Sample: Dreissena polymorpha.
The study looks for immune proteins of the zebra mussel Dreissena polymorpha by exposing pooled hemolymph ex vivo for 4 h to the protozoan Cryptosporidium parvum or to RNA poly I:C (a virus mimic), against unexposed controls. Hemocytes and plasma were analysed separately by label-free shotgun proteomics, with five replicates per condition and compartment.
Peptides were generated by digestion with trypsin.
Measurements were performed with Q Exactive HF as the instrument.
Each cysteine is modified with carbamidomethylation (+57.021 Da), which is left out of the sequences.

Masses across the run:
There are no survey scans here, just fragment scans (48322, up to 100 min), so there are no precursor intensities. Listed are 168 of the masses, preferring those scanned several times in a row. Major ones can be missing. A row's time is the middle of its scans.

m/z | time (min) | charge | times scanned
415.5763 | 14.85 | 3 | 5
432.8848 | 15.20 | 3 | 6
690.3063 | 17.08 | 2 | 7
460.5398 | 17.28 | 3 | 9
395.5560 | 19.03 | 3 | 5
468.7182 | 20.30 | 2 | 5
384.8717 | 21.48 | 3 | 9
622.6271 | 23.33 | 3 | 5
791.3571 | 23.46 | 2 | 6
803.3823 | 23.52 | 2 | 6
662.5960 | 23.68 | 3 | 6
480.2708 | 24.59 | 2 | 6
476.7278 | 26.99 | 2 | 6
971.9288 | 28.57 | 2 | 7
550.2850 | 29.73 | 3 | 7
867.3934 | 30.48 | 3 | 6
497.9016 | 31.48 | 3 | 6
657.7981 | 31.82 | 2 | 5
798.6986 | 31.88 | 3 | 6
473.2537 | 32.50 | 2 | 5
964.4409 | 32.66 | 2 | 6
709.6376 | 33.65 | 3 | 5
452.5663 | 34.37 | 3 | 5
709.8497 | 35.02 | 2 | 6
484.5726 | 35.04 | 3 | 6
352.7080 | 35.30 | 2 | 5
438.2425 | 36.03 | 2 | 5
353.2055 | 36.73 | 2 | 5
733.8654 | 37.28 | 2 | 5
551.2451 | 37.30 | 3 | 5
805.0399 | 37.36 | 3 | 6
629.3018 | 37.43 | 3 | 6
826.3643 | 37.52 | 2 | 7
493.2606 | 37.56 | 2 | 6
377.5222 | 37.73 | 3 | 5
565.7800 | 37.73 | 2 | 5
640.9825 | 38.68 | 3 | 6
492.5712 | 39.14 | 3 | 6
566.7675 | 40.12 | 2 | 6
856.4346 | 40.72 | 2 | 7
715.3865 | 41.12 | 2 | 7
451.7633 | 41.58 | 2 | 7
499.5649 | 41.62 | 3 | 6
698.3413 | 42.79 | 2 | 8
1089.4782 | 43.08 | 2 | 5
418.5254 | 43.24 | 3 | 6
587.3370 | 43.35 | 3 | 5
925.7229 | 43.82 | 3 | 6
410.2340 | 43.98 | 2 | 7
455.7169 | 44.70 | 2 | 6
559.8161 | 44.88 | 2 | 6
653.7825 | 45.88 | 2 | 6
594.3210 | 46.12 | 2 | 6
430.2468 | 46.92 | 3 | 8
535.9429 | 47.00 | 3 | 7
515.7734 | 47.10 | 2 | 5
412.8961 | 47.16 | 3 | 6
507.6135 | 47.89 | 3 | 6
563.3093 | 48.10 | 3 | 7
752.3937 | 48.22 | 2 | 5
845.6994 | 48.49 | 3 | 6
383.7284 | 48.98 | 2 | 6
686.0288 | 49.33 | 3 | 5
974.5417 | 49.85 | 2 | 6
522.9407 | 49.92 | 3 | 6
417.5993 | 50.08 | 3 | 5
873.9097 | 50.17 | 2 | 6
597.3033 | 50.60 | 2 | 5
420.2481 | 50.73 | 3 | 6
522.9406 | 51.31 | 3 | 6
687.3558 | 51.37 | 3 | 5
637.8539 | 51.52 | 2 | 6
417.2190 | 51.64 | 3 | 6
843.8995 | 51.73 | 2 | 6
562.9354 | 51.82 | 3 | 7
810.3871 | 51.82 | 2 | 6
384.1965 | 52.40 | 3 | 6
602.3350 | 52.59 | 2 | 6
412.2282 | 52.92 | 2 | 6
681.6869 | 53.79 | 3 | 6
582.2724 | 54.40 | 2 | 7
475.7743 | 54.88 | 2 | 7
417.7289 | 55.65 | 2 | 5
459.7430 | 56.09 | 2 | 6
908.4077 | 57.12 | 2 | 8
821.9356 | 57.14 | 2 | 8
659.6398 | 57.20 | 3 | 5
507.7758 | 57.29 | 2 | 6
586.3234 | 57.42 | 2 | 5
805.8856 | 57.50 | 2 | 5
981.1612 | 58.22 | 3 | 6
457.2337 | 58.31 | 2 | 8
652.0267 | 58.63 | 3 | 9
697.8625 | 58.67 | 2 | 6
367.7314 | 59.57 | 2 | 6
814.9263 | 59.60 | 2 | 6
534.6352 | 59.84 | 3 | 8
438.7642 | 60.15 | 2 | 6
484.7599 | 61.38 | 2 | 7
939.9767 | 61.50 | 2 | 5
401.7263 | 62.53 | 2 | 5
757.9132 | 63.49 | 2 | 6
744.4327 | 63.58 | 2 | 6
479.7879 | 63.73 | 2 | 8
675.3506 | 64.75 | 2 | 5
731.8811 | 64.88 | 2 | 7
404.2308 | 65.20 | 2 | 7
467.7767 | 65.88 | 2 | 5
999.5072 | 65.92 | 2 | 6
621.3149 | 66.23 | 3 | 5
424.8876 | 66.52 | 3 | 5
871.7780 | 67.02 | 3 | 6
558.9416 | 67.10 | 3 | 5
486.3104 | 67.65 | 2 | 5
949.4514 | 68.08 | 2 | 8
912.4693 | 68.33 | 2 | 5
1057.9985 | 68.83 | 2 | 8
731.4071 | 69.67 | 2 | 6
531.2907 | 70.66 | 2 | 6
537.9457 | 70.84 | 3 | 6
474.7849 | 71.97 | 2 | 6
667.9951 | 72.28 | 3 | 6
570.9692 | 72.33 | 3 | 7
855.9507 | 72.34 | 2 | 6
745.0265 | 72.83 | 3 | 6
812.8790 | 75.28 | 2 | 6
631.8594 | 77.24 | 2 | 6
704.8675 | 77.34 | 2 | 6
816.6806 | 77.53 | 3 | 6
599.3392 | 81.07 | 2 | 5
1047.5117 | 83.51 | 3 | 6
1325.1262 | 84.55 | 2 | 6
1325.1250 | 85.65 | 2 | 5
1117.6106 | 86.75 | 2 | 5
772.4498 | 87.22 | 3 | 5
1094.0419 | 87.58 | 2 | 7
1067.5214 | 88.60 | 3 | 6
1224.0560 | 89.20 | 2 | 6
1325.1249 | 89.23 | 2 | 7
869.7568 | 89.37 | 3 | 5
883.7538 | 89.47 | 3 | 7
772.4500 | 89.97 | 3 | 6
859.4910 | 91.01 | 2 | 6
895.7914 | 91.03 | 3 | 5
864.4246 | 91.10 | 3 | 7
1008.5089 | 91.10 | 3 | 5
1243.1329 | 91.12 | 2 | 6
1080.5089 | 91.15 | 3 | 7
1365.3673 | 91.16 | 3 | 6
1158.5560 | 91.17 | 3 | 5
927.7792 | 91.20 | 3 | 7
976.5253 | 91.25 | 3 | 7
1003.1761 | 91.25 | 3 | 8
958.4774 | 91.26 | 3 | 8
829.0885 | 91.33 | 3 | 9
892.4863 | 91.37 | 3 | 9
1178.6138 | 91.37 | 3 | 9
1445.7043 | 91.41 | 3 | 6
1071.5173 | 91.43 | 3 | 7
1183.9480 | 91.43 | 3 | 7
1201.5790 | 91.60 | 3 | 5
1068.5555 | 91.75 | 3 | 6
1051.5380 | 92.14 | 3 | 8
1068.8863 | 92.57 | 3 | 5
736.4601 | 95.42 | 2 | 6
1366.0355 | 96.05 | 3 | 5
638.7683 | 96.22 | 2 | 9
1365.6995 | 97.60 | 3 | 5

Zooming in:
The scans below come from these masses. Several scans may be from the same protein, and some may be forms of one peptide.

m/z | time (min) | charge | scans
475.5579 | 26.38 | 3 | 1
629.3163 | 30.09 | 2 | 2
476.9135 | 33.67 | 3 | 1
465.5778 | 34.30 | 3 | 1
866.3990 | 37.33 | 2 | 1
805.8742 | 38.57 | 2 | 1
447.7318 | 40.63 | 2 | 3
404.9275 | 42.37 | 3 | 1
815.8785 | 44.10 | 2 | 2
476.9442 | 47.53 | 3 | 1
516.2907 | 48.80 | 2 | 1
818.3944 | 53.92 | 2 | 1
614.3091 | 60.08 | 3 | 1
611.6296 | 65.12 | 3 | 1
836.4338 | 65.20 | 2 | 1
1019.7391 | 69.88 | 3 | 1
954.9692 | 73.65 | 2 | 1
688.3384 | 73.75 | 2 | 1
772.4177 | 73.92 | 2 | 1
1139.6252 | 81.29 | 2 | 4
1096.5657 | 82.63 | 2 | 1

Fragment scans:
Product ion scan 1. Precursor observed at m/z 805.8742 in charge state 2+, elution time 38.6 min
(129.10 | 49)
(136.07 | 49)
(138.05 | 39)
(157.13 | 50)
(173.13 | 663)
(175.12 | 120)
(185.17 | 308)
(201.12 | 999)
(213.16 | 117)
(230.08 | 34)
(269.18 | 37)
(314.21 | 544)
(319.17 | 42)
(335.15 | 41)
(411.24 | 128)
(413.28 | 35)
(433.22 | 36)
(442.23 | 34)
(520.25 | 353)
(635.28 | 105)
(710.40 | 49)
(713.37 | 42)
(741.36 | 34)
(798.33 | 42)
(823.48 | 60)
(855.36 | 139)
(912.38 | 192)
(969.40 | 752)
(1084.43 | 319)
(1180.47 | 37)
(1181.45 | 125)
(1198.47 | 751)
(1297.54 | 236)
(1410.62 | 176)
Assigned peaks: {"Y immonium": 136.07, "a2": 173.13, "y1": 175.12, "internal-VL-CO": 185.17, "b2": 201.12, "internal-VL": 213.16, "internal-ND": 230.08, "b3": 314.21, "y3": 319.17, "b4": 413.28, "y4": 433.22, "y5": 520.25, "y6": 635.28, "y8": 855.36, "y9": 912.38, "y10": 969.40, "y11": 1084.43, "y12-H2O": 1180.47, "y12-NH3": 1181.45, "y12": 1198.47, "y13": 1297.54, "y14": 1410.62}
Best match: TVLVNDGGGYDSNSGR (prob. 0.75); something else (prob. 0.25)

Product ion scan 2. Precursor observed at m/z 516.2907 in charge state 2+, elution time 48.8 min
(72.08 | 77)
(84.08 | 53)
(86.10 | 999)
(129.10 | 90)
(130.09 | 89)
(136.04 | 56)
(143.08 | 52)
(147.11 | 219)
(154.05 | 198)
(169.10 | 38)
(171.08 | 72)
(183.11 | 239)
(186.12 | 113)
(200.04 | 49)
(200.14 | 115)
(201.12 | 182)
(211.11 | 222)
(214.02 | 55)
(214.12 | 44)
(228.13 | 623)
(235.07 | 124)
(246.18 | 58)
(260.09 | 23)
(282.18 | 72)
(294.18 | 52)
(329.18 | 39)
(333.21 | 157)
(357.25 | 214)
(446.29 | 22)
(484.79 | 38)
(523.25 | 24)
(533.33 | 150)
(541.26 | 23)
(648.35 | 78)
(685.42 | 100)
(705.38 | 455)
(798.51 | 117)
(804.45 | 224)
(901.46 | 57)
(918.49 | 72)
Assigned peaks: {"V immonium": 72.08, "K-NH3 immonium": 84.08, "L/I immonium": 86.10, "y1-H2O": 129.10, "y1-NH3": 130.09, "y1": 147.11, "internal-SL-H2O": 183.11, "internal-NV-CO": 186.12, "a2": 200.14, "internal-SL": 201.12, "b2-NH3": 211.11, "internal-NV": 214.12, "b2": 228.13, "y2": 246.18, "internal-GDS": 260.09, "y3": 333.21, "y4": 446.29, "y5": 533.33, "y6": 648.35, "y7": 705.38, "y8": 804.45, "y9-NH3": 901.46, "y9": 918.49}
Best match: LNVGDSLSVK (prob. 0.75); something else (prob. 0.25)

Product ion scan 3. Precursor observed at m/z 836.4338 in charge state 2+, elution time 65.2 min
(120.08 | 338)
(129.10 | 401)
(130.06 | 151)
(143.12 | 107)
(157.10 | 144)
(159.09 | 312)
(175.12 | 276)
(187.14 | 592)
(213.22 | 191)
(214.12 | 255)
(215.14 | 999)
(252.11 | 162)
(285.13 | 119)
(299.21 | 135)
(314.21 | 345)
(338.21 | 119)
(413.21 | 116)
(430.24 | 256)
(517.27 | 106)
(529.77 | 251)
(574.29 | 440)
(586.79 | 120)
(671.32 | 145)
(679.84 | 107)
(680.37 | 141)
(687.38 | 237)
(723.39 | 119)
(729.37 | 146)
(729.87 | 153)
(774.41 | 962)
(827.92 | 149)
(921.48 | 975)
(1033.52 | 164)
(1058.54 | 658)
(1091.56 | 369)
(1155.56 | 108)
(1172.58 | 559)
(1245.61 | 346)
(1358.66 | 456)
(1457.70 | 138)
Assigned peaks: {"F immonium": 120.08, "W immonium": 159.09, "y1": 175.12, "a2": 187.14, "b2": 215.14, "internal-NH": 252.11, "internal-HF": 285.13, "b3": 314.21, "y4-NH3": 413.21, "y4": 430.24, "y5": 517.27, "y10^2": 529.77, "y6": 574.29, "y11^2": 586.79, "y12-NH3^2": 671.32, "y12^2": 679.84, "y7": 687.38, "y13^2": 729.37, "y13^2 13C": 729.87, "y8": 774.41, "p-NH3^2": 827.92, "y9": 921.48, "y10": 1058.54, "y11-NH3": 1155.56, "y11": 1172.58, "y12": 1358.66}
Best match: TLVWNHFSLGSPASR (prob. 0.99)

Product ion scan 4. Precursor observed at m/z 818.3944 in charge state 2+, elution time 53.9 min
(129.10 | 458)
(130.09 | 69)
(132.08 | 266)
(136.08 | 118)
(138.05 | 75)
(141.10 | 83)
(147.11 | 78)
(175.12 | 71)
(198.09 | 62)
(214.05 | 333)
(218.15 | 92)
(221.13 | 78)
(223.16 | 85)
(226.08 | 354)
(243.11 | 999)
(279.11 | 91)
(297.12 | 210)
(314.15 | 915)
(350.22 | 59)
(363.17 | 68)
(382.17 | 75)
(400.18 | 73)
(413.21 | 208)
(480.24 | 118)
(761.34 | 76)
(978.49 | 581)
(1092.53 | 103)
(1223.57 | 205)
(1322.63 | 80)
Assigned peaks: {"y1-H2O": 129.10, "y1-NH3": 130.09, "y1": 147.11, "y2": 218.15, "b2-NH3": 226.08, "b2": 243.11, "b3-NH3": 297.12, "b3": 314.15, "internal-PSNT": 400.18, "b4": 413.21, "y4": 480.24, "y9": 978.49, "y10": 1092.53, "y11": 1223.57, "y12": 1322.63}
Best match: NQAVMNPSNTVFDAK (prob. 0.99)

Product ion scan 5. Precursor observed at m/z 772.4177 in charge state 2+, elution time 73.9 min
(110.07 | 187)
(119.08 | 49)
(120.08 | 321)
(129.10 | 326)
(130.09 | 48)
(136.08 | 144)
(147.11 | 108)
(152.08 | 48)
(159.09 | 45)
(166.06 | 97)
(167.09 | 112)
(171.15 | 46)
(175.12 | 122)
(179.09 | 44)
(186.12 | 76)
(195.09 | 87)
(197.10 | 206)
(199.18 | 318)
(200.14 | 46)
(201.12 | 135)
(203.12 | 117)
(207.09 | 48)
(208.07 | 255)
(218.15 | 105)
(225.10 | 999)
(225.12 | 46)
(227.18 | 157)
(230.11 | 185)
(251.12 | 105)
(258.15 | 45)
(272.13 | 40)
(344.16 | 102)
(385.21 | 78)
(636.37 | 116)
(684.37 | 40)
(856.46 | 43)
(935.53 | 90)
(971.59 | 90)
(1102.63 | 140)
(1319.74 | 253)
Assigned peaks: none made
Best match: unidentified

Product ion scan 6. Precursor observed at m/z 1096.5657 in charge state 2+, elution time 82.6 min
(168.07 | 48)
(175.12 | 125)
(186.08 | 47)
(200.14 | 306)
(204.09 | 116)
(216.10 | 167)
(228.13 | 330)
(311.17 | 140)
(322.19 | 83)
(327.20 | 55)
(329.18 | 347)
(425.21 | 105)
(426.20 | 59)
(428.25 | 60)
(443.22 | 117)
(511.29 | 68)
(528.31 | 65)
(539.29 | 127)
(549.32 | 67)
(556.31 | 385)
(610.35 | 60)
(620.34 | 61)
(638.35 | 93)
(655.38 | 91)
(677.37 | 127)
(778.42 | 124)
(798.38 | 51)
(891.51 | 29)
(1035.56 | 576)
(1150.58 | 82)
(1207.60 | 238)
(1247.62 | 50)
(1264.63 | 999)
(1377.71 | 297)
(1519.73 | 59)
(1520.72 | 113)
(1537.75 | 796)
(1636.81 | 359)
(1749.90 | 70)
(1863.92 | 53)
Assigned peaks: {"y1": 175.12, "a2": 200.14, "internal-TN": 216.10, "b2": 228.13, "b3-H2O": 311.17, "y2": 322.19, "internal-NLV": 327.20, "b3": 329.18, "b4-H2O": 425.21, "b4-NH3": 426.20, "internal-TNLV": 428.25, "b4": 443.22, "a5": 528.31, "b5-NH3": 539.29, "y4": 549.32, "b5": 556.31, "b6-NH3": 638.35, "b6": 655.38, "y6": 677.37, "y7": 778.42, "b7-NH3": 798.38, "y8": 891.51, "y10": 1035.56, "y11": 1150.58, "y12": 1207.60, "y13": 1264.63, "y14": 1377.71, "y15-H2O": 1519.73, "y15-NH3": 1520.72, "y15": 1537.75, "y16": 1636.81, "y17": 1749.90, "y18": 1863.92}
Best match: NITNLVCIGGDGSLTGANIFR (prob. 0.99)

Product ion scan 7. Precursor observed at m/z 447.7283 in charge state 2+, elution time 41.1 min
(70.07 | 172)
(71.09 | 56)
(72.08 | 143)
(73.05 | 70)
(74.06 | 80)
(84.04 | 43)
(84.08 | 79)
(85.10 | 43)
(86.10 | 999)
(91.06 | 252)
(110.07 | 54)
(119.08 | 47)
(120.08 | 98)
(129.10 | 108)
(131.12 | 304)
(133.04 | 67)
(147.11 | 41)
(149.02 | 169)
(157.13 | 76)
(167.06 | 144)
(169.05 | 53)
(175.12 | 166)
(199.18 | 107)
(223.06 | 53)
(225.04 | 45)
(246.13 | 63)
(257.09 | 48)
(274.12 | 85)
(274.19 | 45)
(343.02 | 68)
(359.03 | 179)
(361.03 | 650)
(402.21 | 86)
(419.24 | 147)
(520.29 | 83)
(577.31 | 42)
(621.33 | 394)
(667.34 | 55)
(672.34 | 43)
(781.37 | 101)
Assigned peaks: {"P immonium": 70.07, "T immonium": 74.06, "L/I immonium": 86.10, "F immonium": 120.08, "C(cam) immonium": 133.04, "y1": 175.12, "a2": 246.13, "b2": 274.12, "y3-NH3": 402.21, "y3": 419.24, "y4": 520.29, "y5": 621.33, "y6": 781.37}
Best match: LCTTPFR (prob. 0.98)

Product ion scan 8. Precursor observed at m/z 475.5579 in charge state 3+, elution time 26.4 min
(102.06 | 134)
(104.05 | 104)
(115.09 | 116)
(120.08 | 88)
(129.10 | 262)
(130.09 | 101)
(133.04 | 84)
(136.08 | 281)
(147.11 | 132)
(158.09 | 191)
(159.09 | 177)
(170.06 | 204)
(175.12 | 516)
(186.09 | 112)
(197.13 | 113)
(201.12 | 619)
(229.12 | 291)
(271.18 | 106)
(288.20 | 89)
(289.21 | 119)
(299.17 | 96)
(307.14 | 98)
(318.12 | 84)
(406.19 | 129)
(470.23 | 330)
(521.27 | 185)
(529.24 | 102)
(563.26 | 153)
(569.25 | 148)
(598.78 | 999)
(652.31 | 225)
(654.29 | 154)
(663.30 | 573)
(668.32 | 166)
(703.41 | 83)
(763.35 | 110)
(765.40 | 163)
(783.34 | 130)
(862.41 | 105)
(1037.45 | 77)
Assigned peaks: {"E immonium": 102.06, "C(cam) immonium": 133.04, "Y immonium": 136.08, "y1-NH3": 158.09, "y1": 175.12, "a2": 201.12, "b2": 229.12, "y2-NH3": 318.12, "y3": 406.19, "y7^2": 470.23, "y9^2": 563.26, "y4": 569.25, "y10^2": 598.78, "y11-H2O^2": 654.29, "y11^2": 663.30, "y5": 668.32, "y6": 783.34, "y8-NH3": 1037.45}
Best match: VEAADRDVYACR (prob. 0.75); something else (prob. 0.25)

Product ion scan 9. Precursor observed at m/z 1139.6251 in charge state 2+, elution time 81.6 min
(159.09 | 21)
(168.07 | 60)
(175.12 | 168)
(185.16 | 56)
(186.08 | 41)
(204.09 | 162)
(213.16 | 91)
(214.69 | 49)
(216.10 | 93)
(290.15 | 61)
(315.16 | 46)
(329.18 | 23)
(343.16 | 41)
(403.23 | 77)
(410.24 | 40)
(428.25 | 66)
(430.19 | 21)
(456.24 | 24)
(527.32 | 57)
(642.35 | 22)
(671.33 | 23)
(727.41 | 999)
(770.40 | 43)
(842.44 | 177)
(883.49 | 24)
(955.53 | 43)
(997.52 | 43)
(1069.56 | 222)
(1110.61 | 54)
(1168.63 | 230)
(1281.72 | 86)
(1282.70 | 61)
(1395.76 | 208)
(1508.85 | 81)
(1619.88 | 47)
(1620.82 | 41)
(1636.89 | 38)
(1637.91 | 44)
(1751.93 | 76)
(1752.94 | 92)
Assigned peaks: none made
Best match: not identified

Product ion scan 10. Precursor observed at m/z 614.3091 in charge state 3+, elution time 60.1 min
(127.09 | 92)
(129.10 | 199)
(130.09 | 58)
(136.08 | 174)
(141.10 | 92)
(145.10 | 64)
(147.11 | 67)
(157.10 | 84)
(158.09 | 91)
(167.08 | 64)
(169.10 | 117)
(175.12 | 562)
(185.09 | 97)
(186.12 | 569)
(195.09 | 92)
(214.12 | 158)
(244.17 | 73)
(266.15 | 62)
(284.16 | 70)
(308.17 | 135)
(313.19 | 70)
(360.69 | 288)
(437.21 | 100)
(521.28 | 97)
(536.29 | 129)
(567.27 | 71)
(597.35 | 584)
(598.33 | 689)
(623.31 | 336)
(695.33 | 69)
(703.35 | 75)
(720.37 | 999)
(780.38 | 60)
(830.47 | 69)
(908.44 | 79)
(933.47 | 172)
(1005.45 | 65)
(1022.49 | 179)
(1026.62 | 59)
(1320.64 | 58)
Assigned peaks: {"internal-GV-CO": 129.10, "internal-GV": 157.10, "y1-NH3": 158.09, "internal-PS-H2O": 167.08, "y1": 175.12, "internal-PS": 185.09, "a2": 186.12, "internal-GH": 195.09, "b2": 214.12, "internal-VPS-H2O": 266.15, "internal-VPS": 284.16, "internal-LGH": 308.17, "y6^2": 360.69, "y3": 437.21, "b5": 521.28, "y4": 536.29, "y5": 623.31, "y6-NH3": 703.35, "y6": 720.37, "b7": 780.38, "b8": 908.44, "y9": 933.47, "b10-NH3": 1005.45, "b10": 1022.49, "y12": 1320.64}
Best match: NVLGHMQQGGVPSVFDR (prob. 0.99)

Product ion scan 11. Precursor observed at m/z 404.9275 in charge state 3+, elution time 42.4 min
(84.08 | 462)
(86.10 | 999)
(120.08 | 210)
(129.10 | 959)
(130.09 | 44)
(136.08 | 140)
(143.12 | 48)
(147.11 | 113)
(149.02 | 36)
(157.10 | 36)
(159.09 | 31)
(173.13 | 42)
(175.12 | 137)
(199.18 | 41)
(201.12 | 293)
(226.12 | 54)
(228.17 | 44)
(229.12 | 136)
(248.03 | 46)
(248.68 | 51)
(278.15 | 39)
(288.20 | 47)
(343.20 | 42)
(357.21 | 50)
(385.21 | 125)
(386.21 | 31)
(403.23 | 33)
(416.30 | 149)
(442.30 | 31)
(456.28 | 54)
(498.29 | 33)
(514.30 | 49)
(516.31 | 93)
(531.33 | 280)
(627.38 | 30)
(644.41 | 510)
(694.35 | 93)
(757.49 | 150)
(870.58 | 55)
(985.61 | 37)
Assigned peaks: {"K-NH3 immonium": 84.08, "L/I immonium": 86.10, "y1-H2O": 129.10, "y1-NH3": 130.09, "y1": 147.11, "internal-DL-CO": 201.12, "b2": 228.17, "internal-DL": 229.12, "b3": 343.20, "internal-KDL": 357.21, "y3": 416.30, "b4": 456.28, "y4-NH3": 514.30, "y4": 531.33, "y5-NH3": 627.38, "y5": 644.41, "y6": 757.49, "y7": 870.58, "y8": 985.61}
Best match: VKDLIIDRLK (prob. 0.99)

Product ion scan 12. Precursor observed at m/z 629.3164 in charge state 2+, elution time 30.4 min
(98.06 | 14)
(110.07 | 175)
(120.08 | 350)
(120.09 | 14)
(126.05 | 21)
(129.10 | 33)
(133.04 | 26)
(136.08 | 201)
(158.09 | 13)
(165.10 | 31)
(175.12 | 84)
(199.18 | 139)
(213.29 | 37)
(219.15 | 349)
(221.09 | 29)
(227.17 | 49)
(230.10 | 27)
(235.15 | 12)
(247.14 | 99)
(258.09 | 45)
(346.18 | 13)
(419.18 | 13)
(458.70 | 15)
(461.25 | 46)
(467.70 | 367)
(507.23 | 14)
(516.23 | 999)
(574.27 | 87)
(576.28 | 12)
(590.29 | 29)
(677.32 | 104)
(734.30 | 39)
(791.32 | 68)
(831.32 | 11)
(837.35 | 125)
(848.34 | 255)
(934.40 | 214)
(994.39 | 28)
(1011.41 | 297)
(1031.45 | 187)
Assigned peaks: none made
Best match: unknown

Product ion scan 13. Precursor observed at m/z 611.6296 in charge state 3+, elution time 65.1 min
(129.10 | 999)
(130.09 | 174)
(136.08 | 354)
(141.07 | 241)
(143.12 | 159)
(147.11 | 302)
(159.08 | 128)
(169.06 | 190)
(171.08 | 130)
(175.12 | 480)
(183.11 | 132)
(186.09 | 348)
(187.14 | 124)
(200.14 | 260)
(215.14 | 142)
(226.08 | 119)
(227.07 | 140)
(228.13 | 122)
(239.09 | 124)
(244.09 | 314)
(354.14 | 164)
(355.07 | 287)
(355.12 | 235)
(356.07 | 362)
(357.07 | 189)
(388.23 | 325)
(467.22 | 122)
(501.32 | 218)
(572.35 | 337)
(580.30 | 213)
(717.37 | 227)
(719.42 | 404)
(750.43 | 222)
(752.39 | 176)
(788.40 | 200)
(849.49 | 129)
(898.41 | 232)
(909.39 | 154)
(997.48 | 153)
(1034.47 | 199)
Assigned peaks: {"y1-H2O": 129.10, "y1-NH3": 130.09, "y1": 147.11, "b6": 752.39, "y7": 909.39}
Best match: KFTLFDATNEENFEK (prob. 0.60); something else (prob. 0.40)

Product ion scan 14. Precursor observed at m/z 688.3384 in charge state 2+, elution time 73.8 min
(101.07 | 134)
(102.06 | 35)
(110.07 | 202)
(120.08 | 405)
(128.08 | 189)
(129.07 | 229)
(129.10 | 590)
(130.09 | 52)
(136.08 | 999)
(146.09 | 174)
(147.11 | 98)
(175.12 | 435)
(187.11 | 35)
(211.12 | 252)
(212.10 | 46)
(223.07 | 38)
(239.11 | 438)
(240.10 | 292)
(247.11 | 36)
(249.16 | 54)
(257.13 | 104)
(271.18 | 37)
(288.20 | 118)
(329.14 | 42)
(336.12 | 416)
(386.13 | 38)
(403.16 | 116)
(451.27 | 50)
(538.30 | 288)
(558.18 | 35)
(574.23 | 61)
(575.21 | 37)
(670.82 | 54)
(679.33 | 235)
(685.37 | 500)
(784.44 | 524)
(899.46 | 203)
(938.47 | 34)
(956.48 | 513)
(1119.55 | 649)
Assigned peaks: {"a1": 101.07, "F immonium": 120.08, "Y immonium": 136.08, "y1": 175.12, "b2-H2O": 239.11, "b2-NH3": 240.10, "b2": 257.13, "y2-NH3": 271.18, "y2": 288.20, "internal-YGD": 336.12, "b3-NH3": 403.16, "y3": 451.27, "y4": 538.30, "b5-H2O": 574.23, "b5-NH3": 575.21, "p-H2O^2": 679.33, "y5": 685.37, "y6": 784.44, "y7": 899.46, "y8-H2O": 938.47, "y8": 956.48, "y9": 1119.55}
Best match: QQYGDVFSYIR (prob. 0.99)

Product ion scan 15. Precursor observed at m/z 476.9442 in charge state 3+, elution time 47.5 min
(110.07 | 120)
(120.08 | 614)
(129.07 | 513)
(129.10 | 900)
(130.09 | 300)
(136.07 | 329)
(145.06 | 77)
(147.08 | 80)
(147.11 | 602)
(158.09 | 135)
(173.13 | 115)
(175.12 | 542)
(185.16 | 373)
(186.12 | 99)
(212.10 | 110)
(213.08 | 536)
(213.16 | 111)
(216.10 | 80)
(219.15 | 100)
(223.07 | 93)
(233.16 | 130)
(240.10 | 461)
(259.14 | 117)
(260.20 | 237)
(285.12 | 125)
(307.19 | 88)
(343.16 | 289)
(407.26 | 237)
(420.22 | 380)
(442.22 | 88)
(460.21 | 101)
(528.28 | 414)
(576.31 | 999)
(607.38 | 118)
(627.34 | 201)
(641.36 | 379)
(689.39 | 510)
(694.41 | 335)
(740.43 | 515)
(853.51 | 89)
Assigned peaks: {"y1-NH3": 158.09, "y1": 175.12, "b2": 186.12, "y2-NH3": 259.14, "internal-IND": 343.16, "y4": 420.22, "y5-NH3": 460.21, "b5": 528.28, "y6": 576.31, "b6": 641.36, "y7": 689.39, "b7": 740.43, "b8": 853.51}
Best match: GKINDIVLVGGSTR (prob. 0.99)

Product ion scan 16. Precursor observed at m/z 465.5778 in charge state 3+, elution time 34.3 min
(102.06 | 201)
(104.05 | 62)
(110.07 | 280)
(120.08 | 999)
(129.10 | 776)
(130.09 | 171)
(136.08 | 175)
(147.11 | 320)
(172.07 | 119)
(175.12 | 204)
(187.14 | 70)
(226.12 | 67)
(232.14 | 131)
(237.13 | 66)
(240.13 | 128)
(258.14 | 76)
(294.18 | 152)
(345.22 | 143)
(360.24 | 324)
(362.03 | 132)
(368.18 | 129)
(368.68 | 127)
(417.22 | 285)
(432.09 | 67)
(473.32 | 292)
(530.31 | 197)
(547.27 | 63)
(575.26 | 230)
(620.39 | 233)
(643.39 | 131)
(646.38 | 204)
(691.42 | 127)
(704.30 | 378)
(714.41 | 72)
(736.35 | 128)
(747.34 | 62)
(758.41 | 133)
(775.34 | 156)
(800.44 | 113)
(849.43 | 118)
Assigned peaks: {"E immonium": 102.06, "M immonium": 104.05, "F immonium": 120.08, "y1-H2O": 129.10, "y1-NH3": 130.09, "y1": 147.11, "y3": 360.24, "y4": 473.32, "b5": 575.26, "y5": 620.39, "y6": 691.42, "b6": 704.30, "a7": 747.34, "b7": 775.34}
Best match: MRDTAEAFLGRK (prob. 0.99)

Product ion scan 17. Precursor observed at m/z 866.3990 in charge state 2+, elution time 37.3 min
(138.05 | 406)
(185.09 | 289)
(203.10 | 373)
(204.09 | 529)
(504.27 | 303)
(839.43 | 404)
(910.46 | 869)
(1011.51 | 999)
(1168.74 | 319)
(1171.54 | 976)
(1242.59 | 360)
Assigned peaks: {"b2-H2O": 185.09, "b2": 203.10, "y5": 504.27, "y8": 839.43, "y9": 910.46, "y10": 1011.51, "y11": 1171.54, "y12": 1242.59}
Best match: TTTDAACTASFTGAQTK (prob. 0.90)

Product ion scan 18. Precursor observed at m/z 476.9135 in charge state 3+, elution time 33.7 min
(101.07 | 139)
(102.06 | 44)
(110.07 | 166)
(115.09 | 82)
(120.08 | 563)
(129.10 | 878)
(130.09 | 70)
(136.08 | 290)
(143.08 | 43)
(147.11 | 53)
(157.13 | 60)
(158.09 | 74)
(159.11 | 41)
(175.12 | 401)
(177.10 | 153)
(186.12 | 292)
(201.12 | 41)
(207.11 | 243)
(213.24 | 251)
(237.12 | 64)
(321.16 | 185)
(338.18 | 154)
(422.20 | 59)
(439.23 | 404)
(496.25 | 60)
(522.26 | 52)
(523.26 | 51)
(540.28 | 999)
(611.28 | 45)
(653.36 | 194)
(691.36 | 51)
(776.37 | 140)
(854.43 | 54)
Assigned peaks: {"Q immonium": 101.07, "F immonium": 120.08, "Y immonium": 136.08, "y1-NH3": 158.09, "y1": 175.12, "b2": 186.12, "y2-NH3": 321.16, "y2": 338.18, "y3-NH3": 422.20, "y3": 439.23, "y8-H2O^2": 496.25, "y4-H2O": 522.26, "y4-NH3": 523.26, "y4": 540.28, "y5": 653.36, "b7": 776.37}
Best match: GKSFQNNLTTYR (prob. 0.99)

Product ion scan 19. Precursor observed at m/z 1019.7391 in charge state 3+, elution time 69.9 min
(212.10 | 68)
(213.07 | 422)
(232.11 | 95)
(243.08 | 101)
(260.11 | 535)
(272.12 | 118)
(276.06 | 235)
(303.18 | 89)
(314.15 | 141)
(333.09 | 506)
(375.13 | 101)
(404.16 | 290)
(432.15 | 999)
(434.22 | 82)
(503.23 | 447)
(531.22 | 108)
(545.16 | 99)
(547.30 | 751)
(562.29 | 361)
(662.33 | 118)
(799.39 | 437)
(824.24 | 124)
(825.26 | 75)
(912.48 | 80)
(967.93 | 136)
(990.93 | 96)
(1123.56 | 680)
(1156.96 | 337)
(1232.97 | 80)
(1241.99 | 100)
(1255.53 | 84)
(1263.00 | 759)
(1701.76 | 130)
Assigned peaks: none made
Best match: none found

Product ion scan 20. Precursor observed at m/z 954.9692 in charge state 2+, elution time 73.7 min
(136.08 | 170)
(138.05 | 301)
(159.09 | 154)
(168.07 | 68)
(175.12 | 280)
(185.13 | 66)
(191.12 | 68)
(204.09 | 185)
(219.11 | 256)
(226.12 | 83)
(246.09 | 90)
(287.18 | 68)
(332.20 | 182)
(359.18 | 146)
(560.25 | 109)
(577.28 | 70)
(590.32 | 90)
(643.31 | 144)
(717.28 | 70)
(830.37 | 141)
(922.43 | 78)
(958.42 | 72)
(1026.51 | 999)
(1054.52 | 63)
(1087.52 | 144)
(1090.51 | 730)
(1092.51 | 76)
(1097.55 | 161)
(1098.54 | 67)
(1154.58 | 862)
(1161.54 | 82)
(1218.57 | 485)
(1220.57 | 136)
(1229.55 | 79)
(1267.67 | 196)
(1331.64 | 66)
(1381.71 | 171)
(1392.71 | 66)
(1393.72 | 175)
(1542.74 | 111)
Assigned peaks: {"y1": 175.12, "a2": 191.12, "b2": 219.11, "internal-GAP": 226.12, "b3": 332.20, "internal-IMN": 359.18, "b5-NH3": 560.25, "b5": 577.28, "y8": 922.43, "y10-CH4SO": 1026.51, "y10": 1090.51, "y11-CH4SO": 1097.55, "y12-CH4SO": 1154.58, "y11": 1161.54, "y12": 1218.57, "y13": 1331.64}
Best match: FAIMNIGAPACGM(ox)NAVVR at M+1 (prob. 0.90)

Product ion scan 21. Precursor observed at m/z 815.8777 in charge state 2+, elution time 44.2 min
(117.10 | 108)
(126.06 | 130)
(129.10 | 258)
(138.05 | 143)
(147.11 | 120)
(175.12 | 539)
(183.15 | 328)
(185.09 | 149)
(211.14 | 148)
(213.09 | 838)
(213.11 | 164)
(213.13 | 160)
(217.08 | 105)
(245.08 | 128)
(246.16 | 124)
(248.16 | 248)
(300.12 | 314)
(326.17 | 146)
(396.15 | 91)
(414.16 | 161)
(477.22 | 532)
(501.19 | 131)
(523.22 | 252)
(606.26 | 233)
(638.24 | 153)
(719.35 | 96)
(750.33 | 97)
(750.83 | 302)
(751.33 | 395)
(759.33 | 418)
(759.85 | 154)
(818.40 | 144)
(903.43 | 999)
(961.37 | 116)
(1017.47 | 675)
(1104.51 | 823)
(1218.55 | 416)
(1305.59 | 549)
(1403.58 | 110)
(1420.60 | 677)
Assigned peaks: {"y1": 175.12, "a2": 183.15, "internal-SP": 185.09, "b2": 211.14, "internal-PD": 213.09, "y2": 246.16, "internal-PDS": 300.12, "b3": 326.17, "internal-PDSN": 414.16, "y4": 477.22, "internal-PDSNS": 501.19, "y5": 606.26, "y6": 719.35, "y14-H2O^2": 750.33, "y14-NH3^2": 750.83, "y14-NH3^2 13C": 751.33, "y14^2": 759.33, "y8": 903.43, "y9": 1017.47, "y10": 1104.51, "y11": 1218.55, "y12": 1305.59, "y13-NH3": 1403.58, "y13": 1420.60}
Best match: LPDSNSNSPLECAAR (prob. 0.99)

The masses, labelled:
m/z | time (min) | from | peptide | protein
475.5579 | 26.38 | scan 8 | VEAADRDVYACR (uncertain) | -
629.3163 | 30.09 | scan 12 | unassigned | -
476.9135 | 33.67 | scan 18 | GKSFQNNLTTYR | ATP-dependent 6-phosphofructokinase (A0A9D4NMT4)
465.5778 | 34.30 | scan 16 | MRDTAEAFLGRK | Heat shock protein 70 (A0A9D4K8H8)
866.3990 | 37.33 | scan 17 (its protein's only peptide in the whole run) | TTTDAACTASFTGAQTK | Tetraspanin (A0A9D4H5K7) (rests on one peptide)
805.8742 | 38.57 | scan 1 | TVLVNDGGGYDSNSGR (uncertain) | -
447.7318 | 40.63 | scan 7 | LCTTPFR | a variant or close relative of EGF-like domain-containing protein (A0A9D4FZF5)
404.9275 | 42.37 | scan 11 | VKDLIIDRLK | ATP-dependent 6-phosphofructokinase (A0A9D4NMT4)
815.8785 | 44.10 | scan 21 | LPDSNSNSPLECAAR | EGF-like domain-containing protein (A0A9D4FZF5)
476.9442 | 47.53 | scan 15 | GKINDIVLVGGSTR | Heat shock protein 70 (A0A9D4K8H8)
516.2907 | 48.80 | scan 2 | LNVGDSLSVK (uncertain) | -
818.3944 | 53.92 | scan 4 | NQAVMNPSNTVFDAK | Heat shock protein 70 (A0A9D4K8H8)
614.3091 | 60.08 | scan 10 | NVLGHMQQGGVPSVFDR | ATP-dependent 6-phosphofructokinase (A0A9D4NMT4)
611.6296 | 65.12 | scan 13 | KFTLFDATNEENFEK (uncertain) | Sulfotransferase domain-containing protein (A0A9D4I0C9), if the peptide is right
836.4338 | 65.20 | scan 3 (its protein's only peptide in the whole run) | TLVWNHFSLGSPASR | Fibrinogen C-terminal domain-containing protein (A0A9D4H6P2) (rests on one peptide)
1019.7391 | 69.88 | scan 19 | unassigned | -
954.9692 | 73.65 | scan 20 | FAIMNIGAPACGM(ox)NAVVR at M+1 | ATP-dependent 6-phosphofructokinase (A0A9D4NMT4)
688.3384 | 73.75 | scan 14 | QQYGDVFSYIR | Sulfotransferase domain-containing protein (A0A9D4I0C9)
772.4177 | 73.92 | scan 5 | unassigned | -
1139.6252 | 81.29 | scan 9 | unassigned | -
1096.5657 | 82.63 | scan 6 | NITNLVCIGGDGSLTGANIFR | ATP-dependent 6-phosphofructokinase (A0A9D4NMT4)

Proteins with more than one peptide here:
- Scans 4, 15 and 16: 3 peptides of Heat shock protein 70 (DPMN_108424, A0A9D4K8H8). These scans cover residues 54-68, 124-135 and 327-340 of its 631 residues.
- Scans 6, 10, 11, 18 and 20: 5 peptides of ATP-dependent 6-phosphofructokinase (DPMN_022614, A0A9D4NMT4). These scans cover residues 125-145, 295-304, 391-402, 421-438 and 692-708 of its 813 residues.
- Scans 7 and 21: 2 peptides of EGF-like domain-containing protein (DPMN_134256, A0A9D4FZF5) or of its close relatives.